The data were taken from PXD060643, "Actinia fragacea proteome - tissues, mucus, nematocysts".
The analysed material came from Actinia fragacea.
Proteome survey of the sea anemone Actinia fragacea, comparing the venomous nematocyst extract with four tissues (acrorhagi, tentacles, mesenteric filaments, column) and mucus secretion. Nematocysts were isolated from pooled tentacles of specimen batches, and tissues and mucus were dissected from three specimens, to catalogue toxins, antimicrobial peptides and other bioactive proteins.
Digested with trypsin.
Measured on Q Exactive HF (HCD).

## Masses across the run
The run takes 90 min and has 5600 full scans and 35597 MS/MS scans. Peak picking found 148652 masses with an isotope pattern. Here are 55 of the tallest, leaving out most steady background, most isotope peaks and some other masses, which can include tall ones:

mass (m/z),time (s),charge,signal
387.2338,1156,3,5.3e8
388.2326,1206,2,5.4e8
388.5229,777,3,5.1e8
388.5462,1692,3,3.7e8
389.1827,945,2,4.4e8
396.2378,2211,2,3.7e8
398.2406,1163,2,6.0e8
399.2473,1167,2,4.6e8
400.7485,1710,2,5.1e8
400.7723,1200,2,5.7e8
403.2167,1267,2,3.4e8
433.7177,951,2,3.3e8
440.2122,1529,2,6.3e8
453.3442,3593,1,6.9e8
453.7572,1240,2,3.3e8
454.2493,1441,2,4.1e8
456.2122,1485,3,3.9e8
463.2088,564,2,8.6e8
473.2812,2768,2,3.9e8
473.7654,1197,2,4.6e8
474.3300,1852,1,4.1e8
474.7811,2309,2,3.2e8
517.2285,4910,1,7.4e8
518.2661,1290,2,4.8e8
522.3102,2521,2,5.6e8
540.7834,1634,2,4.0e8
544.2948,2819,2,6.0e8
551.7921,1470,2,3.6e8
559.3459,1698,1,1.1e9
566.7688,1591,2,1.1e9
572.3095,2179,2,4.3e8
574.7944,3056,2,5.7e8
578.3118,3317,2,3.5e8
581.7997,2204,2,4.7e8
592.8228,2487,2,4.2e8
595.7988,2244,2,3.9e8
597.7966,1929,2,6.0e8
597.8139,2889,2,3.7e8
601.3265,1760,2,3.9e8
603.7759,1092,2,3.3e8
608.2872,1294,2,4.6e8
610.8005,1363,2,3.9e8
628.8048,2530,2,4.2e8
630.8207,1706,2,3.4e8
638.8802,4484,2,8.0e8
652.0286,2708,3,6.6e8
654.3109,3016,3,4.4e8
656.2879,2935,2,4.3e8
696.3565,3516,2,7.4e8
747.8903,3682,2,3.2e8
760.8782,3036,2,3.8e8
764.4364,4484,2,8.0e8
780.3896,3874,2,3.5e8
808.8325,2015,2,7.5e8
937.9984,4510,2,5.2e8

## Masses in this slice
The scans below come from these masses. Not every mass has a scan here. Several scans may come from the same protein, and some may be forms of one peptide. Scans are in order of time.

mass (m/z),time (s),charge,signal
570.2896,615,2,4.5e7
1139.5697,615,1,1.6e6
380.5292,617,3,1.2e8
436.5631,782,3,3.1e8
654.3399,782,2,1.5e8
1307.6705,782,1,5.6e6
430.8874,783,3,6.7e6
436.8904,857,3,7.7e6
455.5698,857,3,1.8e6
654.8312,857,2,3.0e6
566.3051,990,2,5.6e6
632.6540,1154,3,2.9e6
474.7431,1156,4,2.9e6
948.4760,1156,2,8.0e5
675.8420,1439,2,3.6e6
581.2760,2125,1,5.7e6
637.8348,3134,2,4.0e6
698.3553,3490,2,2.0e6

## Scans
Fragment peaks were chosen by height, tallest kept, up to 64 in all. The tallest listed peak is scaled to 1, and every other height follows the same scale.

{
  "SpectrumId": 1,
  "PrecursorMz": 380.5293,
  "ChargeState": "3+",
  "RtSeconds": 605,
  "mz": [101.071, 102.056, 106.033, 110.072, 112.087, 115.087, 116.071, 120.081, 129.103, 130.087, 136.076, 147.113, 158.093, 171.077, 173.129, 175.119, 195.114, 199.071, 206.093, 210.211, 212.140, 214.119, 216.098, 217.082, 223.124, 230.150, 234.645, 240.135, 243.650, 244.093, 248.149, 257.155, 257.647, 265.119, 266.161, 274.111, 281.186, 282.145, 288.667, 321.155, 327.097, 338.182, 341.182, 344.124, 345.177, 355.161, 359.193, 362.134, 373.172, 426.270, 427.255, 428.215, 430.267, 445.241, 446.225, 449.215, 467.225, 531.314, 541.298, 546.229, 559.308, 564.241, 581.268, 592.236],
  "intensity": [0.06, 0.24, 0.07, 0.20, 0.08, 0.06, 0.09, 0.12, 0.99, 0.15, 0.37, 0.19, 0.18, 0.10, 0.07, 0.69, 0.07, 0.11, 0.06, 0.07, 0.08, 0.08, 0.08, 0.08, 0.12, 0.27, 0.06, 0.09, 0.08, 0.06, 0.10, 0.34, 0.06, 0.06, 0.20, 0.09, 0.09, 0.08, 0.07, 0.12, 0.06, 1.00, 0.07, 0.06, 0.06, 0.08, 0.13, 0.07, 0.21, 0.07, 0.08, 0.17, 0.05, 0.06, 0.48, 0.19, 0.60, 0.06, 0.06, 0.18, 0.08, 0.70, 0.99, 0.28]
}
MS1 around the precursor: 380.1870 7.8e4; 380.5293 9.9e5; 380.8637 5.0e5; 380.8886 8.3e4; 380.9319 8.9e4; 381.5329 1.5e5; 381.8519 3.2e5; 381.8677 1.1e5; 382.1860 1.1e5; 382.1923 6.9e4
Candidate peptides:
1) TKESINEYR [0.99]
Marked peaks: imm E = 102.056, imm R-NH3 = 112.087, imm Y = 136.076, y1-NH3+ = 158.093, y1+ = 175.119, ES-H2O internal = 199.071, b2-H2O+ = 212.140, NE-CO internal = 216.098, ES internal = 217.082, b2+ = 230.150, NE internal = 244.093, y2-NH3+ = 321.155, y2+ = 338.182, b3-H2O+ = 341.182, KES internal = 345.177, b3+ = 359.193, b4-H2O+ = 428.215, b4+ = 446.225, y3-H2O+ = 449.215, y3+ = 467.225, a5+ = 531.314, b5-H2O+ = 541.298, b5+ = 559.308, y4-NH3+ = 564.241, y4+ = 581.268

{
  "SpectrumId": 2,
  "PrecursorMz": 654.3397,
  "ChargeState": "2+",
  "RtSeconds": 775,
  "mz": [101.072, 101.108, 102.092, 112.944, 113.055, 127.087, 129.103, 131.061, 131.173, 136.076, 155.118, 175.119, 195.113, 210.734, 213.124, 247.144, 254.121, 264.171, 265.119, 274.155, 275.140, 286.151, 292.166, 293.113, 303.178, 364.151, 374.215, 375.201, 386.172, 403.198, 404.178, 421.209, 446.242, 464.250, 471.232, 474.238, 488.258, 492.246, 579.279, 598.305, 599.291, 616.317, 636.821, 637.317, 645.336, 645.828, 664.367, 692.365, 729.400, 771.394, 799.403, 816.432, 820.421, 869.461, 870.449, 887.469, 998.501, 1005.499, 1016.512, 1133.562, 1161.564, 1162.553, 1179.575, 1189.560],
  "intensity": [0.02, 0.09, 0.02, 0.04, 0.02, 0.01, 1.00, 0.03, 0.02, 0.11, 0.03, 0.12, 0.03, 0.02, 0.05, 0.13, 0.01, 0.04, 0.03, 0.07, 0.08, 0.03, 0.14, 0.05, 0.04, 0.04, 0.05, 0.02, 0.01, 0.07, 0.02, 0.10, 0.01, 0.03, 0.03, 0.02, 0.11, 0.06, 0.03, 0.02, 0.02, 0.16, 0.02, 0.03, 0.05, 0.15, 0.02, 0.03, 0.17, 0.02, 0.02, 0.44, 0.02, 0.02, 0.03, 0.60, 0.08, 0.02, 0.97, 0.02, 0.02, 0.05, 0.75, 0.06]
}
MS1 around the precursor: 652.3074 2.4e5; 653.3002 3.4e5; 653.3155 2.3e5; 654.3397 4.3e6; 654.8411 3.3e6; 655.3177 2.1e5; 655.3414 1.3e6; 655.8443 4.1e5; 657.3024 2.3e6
Candidate peptides:
1) KYEASLQNAQR [0.99]
Marked peaks: imm Q = 101.072, a1+ = 101.108, imm Y = 136.076, y1+ = 175.119, a2+ = 264.171, YE-CO internal = 265.119, b2-H2O+ = 274.155, b2-NH3+ = 275.140, y2-NH3+ = 286.151, b2+ = 292.166, YE internal = 293.113, y2+ = 303.178, YEA internal = 364.151, y3+ = 374.215, b3-H2O+ = 403.198, b3-NH3+ = 404.178, b3+ = 421.209, a4+ = 464.250, y4-NH3+ = 471.232, b4-H2O+ = 474.238, y4+ = 488.258, b4+ = 492.246, b5+ = 579.279, y5-NH3+ = 599.291, y5+ = 616.317, precursor-H2O++ = 645.336, precursor-NH3++ = 645.828, a6+ = 664.367, b6+ = 692.365, y6+ = 729.400, y7-NH3+ = 799.403, y7+ = 816.432, b7+ = 820.421, y8-H2O+ = 869.461, y8-NH3+ = 870.449, y8+ = 887.469, y9-H2O+ = 998.501, b9+ = 1005.499, y9+ = 1016.512, b10+ = 1133.562, y10-H2O+ = 1161.564, y10-NH3+ = 1162.553, y10+ = 1179.575

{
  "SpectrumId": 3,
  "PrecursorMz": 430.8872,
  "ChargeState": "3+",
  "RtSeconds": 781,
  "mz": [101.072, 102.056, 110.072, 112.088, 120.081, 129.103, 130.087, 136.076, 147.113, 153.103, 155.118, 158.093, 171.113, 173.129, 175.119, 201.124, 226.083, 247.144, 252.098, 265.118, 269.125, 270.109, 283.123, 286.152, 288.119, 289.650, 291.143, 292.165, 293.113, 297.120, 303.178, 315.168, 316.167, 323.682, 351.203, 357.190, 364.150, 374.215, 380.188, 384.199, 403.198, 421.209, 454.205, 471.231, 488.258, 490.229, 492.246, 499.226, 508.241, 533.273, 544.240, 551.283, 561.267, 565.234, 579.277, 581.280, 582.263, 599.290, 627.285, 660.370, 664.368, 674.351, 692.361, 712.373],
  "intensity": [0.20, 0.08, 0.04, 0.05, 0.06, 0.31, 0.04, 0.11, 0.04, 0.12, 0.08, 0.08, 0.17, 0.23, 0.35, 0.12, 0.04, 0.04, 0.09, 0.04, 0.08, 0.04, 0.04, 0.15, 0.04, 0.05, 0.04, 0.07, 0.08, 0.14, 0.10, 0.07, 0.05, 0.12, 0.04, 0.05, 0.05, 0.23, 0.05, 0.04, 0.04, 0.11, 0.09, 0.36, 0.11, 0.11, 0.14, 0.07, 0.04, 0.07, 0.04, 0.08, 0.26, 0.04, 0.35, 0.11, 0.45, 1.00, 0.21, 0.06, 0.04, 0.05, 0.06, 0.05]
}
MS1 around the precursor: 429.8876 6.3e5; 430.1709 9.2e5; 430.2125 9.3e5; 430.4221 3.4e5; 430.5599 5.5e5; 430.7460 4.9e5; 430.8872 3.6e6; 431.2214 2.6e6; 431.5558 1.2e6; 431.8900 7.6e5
Relative to scan 2, this peptide measures about 17.03 Da lighter. Shared peaks include that scan's b2+, b3+, b4+, b5+, b6+, y1+, y2+ and y3+. Moved by the same mass: that scan's y4+ to 471.231, y5+ to 599.290, y6+ to 712.373.
Candidate peptides:
1) KYEASLQN[-17.0265]AQR [0.70]
Marked peaks: imm Q = 101.072, imm E = 102.056, imm R-NH3 = 112.088, imm Y = 136.076, y1-NH3+ = 158.093, SL-CO internal = 173.129, y1+ = 175.119, SL internal = 201.124, QN[-17.0265] internal = 226.083, YE-CO internal = 265.118, EAS-H2O internal = 270.109, y2-NH3+ = 286.152, EAS internal = 288.119, b2+ = 292.165, YE internal = 293.113, QN[-17.0265]A internal = 297.120, y2+ = 303.178, y3-NH3+ = 357.190, YEA internal = 364.150, y3+ = 374.215, b3-H2O+ = 403.198, b3+ = 421.209, y4-NH3+ = 454.205, y4+ = 471.231, b4+ = 492.246, a5+ = 551.283, b5-H2O+ = 561.267, b5+ = 579.277, y5-NH3+ = 582.263, y5+ = 599.290, a6+ = 664.368, b6-H2O+ = 674.351, b6+ = 692.361, y6+ = 712.373

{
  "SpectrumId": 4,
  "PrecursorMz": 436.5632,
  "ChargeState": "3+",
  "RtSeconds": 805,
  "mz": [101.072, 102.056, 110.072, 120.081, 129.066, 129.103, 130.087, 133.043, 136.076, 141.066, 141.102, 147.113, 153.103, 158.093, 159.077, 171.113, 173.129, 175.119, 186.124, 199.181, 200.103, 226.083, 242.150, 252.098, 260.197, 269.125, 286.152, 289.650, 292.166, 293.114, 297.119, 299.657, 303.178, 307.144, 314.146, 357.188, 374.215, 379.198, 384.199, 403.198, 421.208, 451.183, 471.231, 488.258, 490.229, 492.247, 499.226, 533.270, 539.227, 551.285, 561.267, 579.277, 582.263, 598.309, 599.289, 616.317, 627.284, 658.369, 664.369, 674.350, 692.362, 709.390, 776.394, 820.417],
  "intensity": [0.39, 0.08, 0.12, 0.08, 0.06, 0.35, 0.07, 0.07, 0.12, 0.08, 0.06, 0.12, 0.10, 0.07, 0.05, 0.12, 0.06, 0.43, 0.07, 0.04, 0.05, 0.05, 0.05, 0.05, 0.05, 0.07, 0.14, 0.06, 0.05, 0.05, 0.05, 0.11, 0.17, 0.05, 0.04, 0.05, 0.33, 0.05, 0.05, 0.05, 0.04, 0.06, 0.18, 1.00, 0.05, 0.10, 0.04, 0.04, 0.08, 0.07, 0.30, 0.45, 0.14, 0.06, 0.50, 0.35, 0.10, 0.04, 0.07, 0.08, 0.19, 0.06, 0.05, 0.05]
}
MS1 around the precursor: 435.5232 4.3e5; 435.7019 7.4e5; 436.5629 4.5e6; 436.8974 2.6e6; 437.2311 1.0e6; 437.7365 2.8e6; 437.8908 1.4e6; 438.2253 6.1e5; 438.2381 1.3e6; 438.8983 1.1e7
The same neutral mass as scan 2, at another charge and at about the same time. The peaks in common include scan 2's b5+, b6+, b7+, y1+, y2+, y3+, y4+ and y5+.
Candidate peptides:
1) KYEASLQNAQR [0.99]
Marked peaks: imm Q = 101.072, imm E = 102.056, imm Y = 136.076, AS-H2O internal = 141.066, y1-NH3+ = 158.093, AS internal = 159.077, y1+ = 175.119, AQ internal = 200.103, LQ internal = 242.150, y2-NH3+ = 286.152, b2+ = 292.166, YE internal = 293.114, y2+ = 303.178, QNA internal = 314.146, y3-NH3+ = 357.188, y3+ = 374.215, b3-H2O+ = 403.198, b3+ = 421.208, YEAS internal = 451.183, y4-NH3+ = 471.231, y4+ = 488.258, b4+ = 492.247, a5+ = 551.285, b5-H2O+ = 561.267, b5+ = 579.277, y5-NH3+ = 599.289, y5+ = 616.317, a6+ = 664.369, b6-H2O+ = 674.350, b6+ = 692.362, b7+ = 820.417

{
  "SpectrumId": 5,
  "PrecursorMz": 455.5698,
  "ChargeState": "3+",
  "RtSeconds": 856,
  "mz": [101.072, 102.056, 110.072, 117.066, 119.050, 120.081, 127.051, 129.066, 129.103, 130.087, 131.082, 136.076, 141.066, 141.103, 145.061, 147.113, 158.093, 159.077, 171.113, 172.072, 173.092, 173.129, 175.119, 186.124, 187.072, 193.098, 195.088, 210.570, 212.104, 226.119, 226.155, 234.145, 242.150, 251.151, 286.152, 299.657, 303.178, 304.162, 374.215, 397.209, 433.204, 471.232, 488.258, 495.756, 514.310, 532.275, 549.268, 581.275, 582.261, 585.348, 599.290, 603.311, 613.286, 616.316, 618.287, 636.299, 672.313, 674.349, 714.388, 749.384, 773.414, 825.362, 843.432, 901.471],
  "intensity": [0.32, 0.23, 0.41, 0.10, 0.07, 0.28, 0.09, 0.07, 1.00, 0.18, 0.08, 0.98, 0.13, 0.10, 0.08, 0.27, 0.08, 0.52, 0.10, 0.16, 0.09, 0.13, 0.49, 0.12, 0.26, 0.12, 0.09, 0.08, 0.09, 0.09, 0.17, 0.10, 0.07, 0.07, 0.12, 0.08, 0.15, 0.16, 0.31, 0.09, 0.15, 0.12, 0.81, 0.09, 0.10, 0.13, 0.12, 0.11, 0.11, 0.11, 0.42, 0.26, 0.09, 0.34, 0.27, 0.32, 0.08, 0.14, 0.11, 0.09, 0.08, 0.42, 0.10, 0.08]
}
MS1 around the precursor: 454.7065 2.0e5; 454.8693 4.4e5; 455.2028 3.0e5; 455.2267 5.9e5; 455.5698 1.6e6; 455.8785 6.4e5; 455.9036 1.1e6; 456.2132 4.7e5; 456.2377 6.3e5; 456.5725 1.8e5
Compared with scan 4, the neutral mass is about 57.02 Da heavier. The peaks in common include scan 4's y1+, y2+, y3+, y4+ and y5+. Shifted by that mass: that scan's b4+ to 549.268, b5+ to 636.299, b6+ to 749.384.
Candidate peptides:
1) K[+57.0215]YEASLQNAQR [0.65]
2) KYE[+57.0215]ASLQNAQR [0.10]
The site of the modification is ambiguous.
Marked peaks (first sequence): imm Q = 101.072, imm E = 102.056, imm Y = 136.076, y1-NH3+ = 158.093, y1+ = 175.119, y2-NH3+ = 286.152, y2+ = 303.178, y3+ = 374.215, y4-NH3+ = 471.232, y4+ = 488.258, b4+ = 549.268, y5-NH3+ = 599.290, y5+ = 616.316, b5-H2O+ = 618.287, b5+ = 636.299, b6+ = 749.384

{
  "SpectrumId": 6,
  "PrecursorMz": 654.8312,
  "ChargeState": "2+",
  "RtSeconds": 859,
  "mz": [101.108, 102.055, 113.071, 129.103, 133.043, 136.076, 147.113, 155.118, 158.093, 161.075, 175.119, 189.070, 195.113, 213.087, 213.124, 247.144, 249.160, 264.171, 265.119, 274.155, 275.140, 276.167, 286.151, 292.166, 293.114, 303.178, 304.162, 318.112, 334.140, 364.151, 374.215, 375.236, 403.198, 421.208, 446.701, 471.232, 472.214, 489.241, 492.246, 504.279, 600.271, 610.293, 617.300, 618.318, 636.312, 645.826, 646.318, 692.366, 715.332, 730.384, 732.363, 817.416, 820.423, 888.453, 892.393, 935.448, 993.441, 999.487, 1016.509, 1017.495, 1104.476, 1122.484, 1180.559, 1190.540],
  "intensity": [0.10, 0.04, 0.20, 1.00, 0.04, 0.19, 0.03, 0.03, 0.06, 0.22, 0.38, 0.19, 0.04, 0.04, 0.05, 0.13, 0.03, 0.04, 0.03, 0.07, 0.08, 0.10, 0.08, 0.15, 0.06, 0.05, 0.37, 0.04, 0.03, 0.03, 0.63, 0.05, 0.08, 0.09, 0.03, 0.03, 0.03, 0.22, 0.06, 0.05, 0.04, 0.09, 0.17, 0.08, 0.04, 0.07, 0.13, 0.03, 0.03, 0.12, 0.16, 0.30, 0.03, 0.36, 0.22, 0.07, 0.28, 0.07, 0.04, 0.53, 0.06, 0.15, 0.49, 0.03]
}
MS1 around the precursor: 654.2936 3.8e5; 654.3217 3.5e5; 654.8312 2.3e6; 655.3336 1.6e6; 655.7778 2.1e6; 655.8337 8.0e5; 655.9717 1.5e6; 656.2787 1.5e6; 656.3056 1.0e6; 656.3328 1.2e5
Compared with scan 4, the neutral mass is about 0.98 Da heavier. The peaks in common include scan 4's b2+, b3+, b4+, b6+, b7+, y1+, y2+ and y3+. Shifted by that mass: scan 4's y4+ to 489.241, y5+ to 617.300.
Candidate peptides:
1) KYEASLQN[+0.9840]AQR [0.99]
Marked peaks: a1+ = 101.108, imm E = 102.055, imm Y = 136.076, y1-NH3+ = 158.093, y1+ = 175.119, a2+ = 264.171, YE-CO internal = 265.119, b2-H2O+ = 274.155, b2-NH3+ = 275.140, y2-NH3+ = 286.151, b2+ = 292.166, YE internal = 293.114, y2+ = 303.178, YEA internal = 364.151, y3+ = 374.215, b3-H2O+ = 403.198, b3+ = 421.208, y4-H2O+ = 471.232, y4-NH3+ = 472.214, y4+ = 489.241, b4+ = 492.246, y5-NH3+ = 600.271, y5+ = 617.300, precursor-H2O++ = 645.826, precursor-NH3++ = 646.318, b6+ = 692.366, y6+ = 730.384, y7+ = 817.416, b7+ = 820.423, y8+ = 888.453, b8+ = 935.448, y9-H2O+ = 999.487, y9+ = 1017.495, y10+ = 1180.559

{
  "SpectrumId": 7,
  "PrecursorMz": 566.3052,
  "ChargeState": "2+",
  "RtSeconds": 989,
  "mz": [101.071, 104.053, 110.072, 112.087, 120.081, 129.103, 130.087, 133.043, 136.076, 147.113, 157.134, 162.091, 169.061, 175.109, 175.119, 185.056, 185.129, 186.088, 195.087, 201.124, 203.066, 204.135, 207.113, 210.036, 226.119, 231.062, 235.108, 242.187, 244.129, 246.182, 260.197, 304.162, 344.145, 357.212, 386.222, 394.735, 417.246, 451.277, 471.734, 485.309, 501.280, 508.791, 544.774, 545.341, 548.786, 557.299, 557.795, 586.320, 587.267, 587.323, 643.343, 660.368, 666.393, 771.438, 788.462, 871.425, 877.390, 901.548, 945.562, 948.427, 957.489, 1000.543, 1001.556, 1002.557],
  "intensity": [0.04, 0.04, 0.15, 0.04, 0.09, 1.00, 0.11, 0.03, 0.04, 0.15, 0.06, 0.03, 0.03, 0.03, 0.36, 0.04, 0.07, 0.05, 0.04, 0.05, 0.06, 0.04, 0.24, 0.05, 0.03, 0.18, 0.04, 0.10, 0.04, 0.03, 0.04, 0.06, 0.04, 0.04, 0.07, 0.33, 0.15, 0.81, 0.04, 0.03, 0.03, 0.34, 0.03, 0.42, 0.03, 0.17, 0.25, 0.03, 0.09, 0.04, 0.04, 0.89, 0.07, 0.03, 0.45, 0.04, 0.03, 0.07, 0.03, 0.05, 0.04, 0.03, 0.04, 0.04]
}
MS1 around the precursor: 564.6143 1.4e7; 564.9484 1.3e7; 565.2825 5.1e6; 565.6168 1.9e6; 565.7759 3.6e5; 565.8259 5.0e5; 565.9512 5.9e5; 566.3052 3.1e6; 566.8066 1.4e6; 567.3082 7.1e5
Candidate peptides:
1) DDLKDKLER [0.99]
Marked peaks: imm R-NH3 = 112.087, y1+ = 175.119, a2+ = 203.066, b2+ = 231.062, LK internal = 242.187, KD internal = 244.129, y2+ = 304.162, b3+ = 344.145, DLK internal = 357.212, y6-NH3++ = 386.222, y6++ = 394.735, y3+ = 417.246, y7++ = 451.277, LKDK internal = 485.309, y8++ = 508.791, y4+ = 545.341, precursor-H2O++ = 557.299, precursor-NH3++ = 557.795, b5+ = 587.267, y5-NH3+ = 643.343, y5+ = 660.368, y6-NH3+ = 771.438, y6+ = 788.462, y7+ = 901.548, b8+ = 957.489

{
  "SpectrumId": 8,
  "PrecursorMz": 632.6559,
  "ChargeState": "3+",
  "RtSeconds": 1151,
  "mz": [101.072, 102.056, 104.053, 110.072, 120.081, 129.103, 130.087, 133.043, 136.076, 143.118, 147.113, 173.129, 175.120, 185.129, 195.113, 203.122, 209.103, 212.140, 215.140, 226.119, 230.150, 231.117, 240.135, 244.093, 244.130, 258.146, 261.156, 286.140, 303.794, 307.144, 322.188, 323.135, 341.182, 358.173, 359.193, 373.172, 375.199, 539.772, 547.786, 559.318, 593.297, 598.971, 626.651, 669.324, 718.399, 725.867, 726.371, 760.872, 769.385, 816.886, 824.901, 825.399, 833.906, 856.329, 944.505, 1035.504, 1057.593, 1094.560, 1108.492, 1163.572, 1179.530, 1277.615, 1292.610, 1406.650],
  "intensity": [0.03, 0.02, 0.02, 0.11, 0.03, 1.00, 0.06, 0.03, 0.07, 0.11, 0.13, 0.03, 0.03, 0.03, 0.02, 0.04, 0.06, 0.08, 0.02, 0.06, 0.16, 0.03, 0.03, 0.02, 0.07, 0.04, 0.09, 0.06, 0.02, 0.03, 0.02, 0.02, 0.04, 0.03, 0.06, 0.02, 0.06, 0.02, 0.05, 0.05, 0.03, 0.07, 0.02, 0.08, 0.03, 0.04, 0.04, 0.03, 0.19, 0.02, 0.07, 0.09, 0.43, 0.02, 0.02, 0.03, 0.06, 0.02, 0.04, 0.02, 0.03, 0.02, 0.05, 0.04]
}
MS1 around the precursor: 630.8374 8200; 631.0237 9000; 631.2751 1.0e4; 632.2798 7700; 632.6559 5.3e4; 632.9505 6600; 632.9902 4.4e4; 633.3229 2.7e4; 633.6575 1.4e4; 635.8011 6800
Compared with scan 1, the neutral mass is about 756.38 Da heavier. Shared peaks include that scan's b2+ and b3+. Moved by the same mass: scan 1's y2+ to 1094.560 (y9+ here).
Candidate peptides:
1) TKESINEYRTDALNNK [0.99]
Marked peaks: imm E = 102.056, y1-H2O+ = 129.103, y1-NH3+ = 130.087, imm Y = 136.076, y1+ = 147.113, AL internal = 185.129, b2-H2O+ = 212.140, b2+ = 230.150, KE-H2O internal = 240.135, NE internal = 244.093, y2-NH3+ = 244.130, KE internal = 258.146, y2+ = 261.156, b3-H2O+ = 341.182, y3-NH3+ = 358.173, b3+ = 359.193, y3+ = 375.199, y9++ = 547.786, y15+++ = 598.971, precursor-H2O+++ = 626.651, b11++ = 669.324, y12++ = 725.867, y12++ iso1 = 726.371, y13-NH3++ = 760.872, y13++ = 769.385, y14-H2O++ = 824.901, y14-NH3++ = 825.399, y14++ = 833.906, y9+ = 1094.560

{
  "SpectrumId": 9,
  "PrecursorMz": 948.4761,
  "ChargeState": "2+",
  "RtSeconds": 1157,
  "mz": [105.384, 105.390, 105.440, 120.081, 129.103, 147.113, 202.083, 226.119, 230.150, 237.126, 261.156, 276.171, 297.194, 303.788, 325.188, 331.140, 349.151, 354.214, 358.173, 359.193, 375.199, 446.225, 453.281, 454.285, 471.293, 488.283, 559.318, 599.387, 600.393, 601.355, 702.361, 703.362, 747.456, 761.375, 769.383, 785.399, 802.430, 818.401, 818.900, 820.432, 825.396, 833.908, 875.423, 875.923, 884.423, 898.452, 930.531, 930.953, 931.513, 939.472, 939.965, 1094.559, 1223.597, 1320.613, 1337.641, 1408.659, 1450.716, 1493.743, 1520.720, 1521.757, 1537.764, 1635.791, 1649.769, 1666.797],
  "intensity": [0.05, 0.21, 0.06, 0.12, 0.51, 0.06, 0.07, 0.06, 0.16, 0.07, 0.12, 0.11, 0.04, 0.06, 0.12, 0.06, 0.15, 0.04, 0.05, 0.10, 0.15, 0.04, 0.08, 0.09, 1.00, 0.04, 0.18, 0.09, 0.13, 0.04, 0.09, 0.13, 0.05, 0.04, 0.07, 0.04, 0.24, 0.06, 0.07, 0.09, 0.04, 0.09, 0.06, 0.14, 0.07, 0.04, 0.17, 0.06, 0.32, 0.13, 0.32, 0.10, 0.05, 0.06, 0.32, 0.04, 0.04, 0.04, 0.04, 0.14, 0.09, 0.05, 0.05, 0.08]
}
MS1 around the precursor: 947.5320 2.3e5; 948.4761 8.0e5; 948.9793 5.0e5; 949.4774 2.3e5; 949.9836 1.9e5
The same neutral mass as scan 8, at another charge and at about the same time. The peaks in common include scan 8's b2+, b3+, y1+, y2+, y3+, y9+, y13++ and y14++.
Candidate peptides:
1) TKESINEYRTDALNNK [0.99]
Marked peaks: y1-H2O+ = 129.103, y1+ = 147.113, b2+ = 230.150, y2+ = 261.156, y3-NH3+ = 358.173, b3+ = 359.193, y3+ = 375.199, b4+ = 446.225, y4+ = 488.283, b5+ = 559.318, b13++ = 761.375, y13++ = 769.383, b14++ = 818.401, b14++ iso1 = 818.900, y14-NH3++ = 825.396, y14++ = 833.908, b15++ = 875.423, b15++ iso1 = 875.923, precursor-H2O++ = 939.472, precursor-NH3++ = 939.965, y9+ = 1094.559, y10+ = 1223.597, b11-NH3+ = 1320.613, b11+ = 1337.641, b12+ = 1408.659, y12+ = 1450.716, y13-NH3+ = 1520.720, b13+ = 1521.757, y13+ = 1537.764, b14+ = 1635.791, y14-NH3+ = 1649.769, y14+ = 1666.797

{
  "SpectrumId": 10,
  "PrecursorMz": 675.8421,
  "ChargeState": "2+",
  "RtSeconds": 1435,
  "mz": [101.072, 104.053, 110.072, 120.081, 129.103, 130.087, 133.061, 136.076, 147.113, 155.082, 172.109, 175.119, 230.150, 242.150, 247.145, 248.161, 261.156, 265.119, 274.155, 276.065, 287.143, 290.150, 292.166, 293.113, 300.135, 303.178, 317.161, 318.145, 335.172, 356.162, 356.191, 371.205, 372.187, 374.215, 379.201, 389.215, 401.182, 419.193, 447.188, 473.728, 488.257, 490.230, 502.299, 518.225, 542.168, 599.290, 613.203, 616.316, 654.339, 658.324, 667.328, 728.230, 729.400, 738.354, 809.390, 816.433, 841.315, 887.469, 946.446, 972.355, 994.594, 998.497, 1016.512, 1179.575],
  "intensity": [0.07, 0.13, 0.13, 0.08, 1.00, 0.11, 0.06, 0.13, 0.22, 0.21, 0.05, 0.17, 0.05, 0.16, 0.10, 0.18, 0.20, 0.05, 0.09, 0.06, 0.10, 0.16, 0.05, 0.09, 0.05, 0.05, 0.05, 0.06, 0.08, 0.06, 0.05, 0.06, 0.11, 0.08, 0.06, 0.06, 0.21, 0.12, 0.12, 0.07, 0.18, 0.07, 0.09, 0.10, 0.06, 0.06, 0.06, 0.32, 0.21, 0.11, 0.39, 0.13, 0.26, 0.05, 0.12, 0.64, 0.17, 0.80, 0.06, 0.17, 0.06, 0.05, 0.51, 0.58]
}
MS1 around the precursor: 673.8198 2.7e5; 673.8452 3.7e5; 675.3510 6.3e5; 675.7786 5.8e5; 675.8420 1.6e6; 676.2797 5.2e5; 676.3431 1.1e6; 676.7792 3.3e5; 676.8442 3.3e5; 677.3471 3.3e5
Compared with scan 4, the neutral mass is about 43.00 Da heavier. Shared peaks include scan 4's y1+, y2+, y3+, y4+ and y5+. Moved by the same mass: that scan's b2+ to 335.172.
Candidate peptides:
1) [+43.0058]-KYEASLQNAQR [0.90]
Marked peaks: imm Q = 101.072, imm Y = 136.076, b1+ = 172.109, y1+ = 175.119, LQ internal = 242.150, YE-CO internal = 265.119, YE internal = 293.113, y2+ = 303.178, b2-H2O+ = 317.161, b2-NH3+ = 318.145, b2+ = 335.172, LQN internal = 356.191, y3+ = 374.215, b3-NH3+ = 447.188, y4+ = 488.257, b4-NH3+ = 518.225, y5-NH3+ = 599.290, y5+ = 616.316, precursor-NH3++ = 667.328, y6+ = 729.400, y7+ = 816.433, y8+ = 887.469, y9-H2O+ = 998.497, y9+ = 1016.512, y10+ = 1179.575

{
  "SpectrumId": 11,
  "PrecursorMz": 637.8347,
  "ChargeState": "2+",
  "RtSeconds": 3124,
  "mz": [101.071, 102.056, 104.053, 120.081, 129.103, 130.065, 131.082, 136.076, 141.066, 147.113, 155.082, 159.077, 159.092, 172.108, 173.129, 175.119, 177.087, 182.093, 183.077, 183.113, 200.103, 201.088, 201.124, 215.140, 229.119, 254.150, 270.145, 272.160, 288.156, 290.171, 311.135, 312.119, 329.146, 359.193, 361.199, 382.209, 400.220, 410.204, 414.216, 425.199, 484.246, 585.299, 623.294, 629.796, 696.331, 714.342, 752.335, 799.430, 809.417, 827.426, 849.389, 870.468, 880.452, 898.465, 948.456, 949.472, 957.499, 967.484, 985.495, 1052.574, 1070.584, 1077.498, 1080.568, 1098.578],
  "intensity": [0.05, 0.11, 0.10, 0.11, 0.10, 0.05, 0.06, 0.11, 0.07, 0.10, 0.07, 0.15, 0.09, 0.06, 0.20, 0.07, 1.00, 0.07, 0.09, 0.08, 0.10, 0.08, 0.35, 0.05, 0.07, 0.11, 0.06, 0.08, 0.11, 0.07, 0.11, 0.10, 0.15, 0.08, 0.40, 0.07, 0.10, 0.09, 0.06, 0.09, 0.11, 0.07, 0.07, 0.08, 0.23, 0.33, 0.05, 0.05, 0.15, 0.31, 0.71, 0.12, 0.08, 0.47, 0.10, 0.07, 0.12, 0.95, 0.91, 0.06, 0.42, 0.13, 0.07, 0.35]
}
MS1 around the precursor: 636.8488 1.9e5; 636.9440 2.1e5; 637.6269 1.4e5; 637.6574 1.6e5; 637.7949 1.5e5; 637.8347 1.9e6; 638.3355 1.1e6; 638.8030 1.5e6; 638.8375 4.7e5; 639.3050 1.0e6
Candidate peptides:
1) EALRDEIASLSA [0.99]
Marked peaks: a1+ = 102.056, y2-H2O+ = 159.077, SL-CO internal = 173.129, y2+ = 177.087, b2-H2O+ = 183.077, SL-H2O internal = 183.113, b2+ = 201.088, SL internal = 201.124, SLS-H2O internal = 270.145, y3-H2O+ = 272.160, SLS internal = 288.156, y3+ = 290.171, y4-H2O+ = 359.193, b7++ = 414.216, b9-H2O++ = 484.246, b5+ = 585.299, b6-H2O+ = 696.331, b6+ = 714.342, a7+ = 799.430, b7-H2O+ = 809.417, b7+ = 827.426, a8+ = 870.468, b8-H2O+ = 880.452, b8+ = 898.465, a9+ = 957.499, b9-H2O+ = 967.484, b9+ = 985.495, a10+ = 1070.584, b10-H2O+ = 1080.568, b10+ = 1098.578

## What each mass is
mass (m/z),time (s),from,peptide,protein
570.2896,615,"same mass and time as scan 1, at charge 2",TKESINEYR,Major antigen-like (A0A6P8ILG1)
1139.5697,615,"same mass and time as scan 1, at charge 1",TKESINEYR,Major antigen-like (A0A6P8ILG1)
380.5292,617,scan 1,TKESINEYR,Major antigen-like (A0A6P8ILG1)
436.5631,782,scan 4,KYEASLQNAQR,Major antigen-like (A0A6P8ILG1)
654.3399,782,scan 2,KYEASLQNAQR,Major antigen-like (A0A6P8ILG1)
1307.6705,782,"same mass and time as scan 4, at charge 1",KYEASLQNAQR,Major antigen-like (A0A6P8ILG1)
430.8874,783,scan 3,KYEASLQN[-17.0265]AQR (uncertain),"Major antigen-like (A0A6P8ILG1), if the peptide is right"
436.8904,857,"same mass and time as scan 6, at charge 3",KYEASLQN[+0.9840]AQR,Major antigen-like (A0A6P8ILG1)
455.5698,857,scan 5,K[+57.0215]YEASLQNAQR (uncertain),"Major antigen-like (A0A6P8ILG1), if the peptide is right"
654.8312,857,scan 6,KYEASLQN[+0.9840]AQR,Major antigen-like (A0A6P8ILG1)
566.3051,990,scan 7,DDLKDKLER,Major antigen-like (A0A6P8ILG1)
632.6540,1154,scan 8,TKESINEYRTDALNNK,Major antigen-like (A0A6P8ILG1)
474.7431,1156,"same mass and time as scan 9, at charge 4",TKESINEYRTDALNNK,Major antigen-like (A0A6P8ILG1)
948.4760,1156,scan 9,TKESINEYRTDALNNK,Major antigen-like (A0A6P8ILG1)
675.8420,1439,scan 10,[+43.0058]-KYEASLQNAQR,Major antigen-like (A0A6P8ILG1)
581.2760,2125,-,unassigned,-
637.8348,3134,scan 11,EALRDEIASLSA,Major antigen-like (A0A6P8ILG1)
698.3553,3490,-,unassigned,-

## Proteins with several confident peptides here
- Scans 1, 2, 4, 6, 7, 8, 9, 10 and 11: 5 peptides of Major antigen-like (LOC116302485, A0A6P8ILG1, Actinia tenebrosa). These scans cover residues 212-223, 252-262, 265-273 and 281-296 of its 2835 residues. Scans 3 and 5 may belong here too.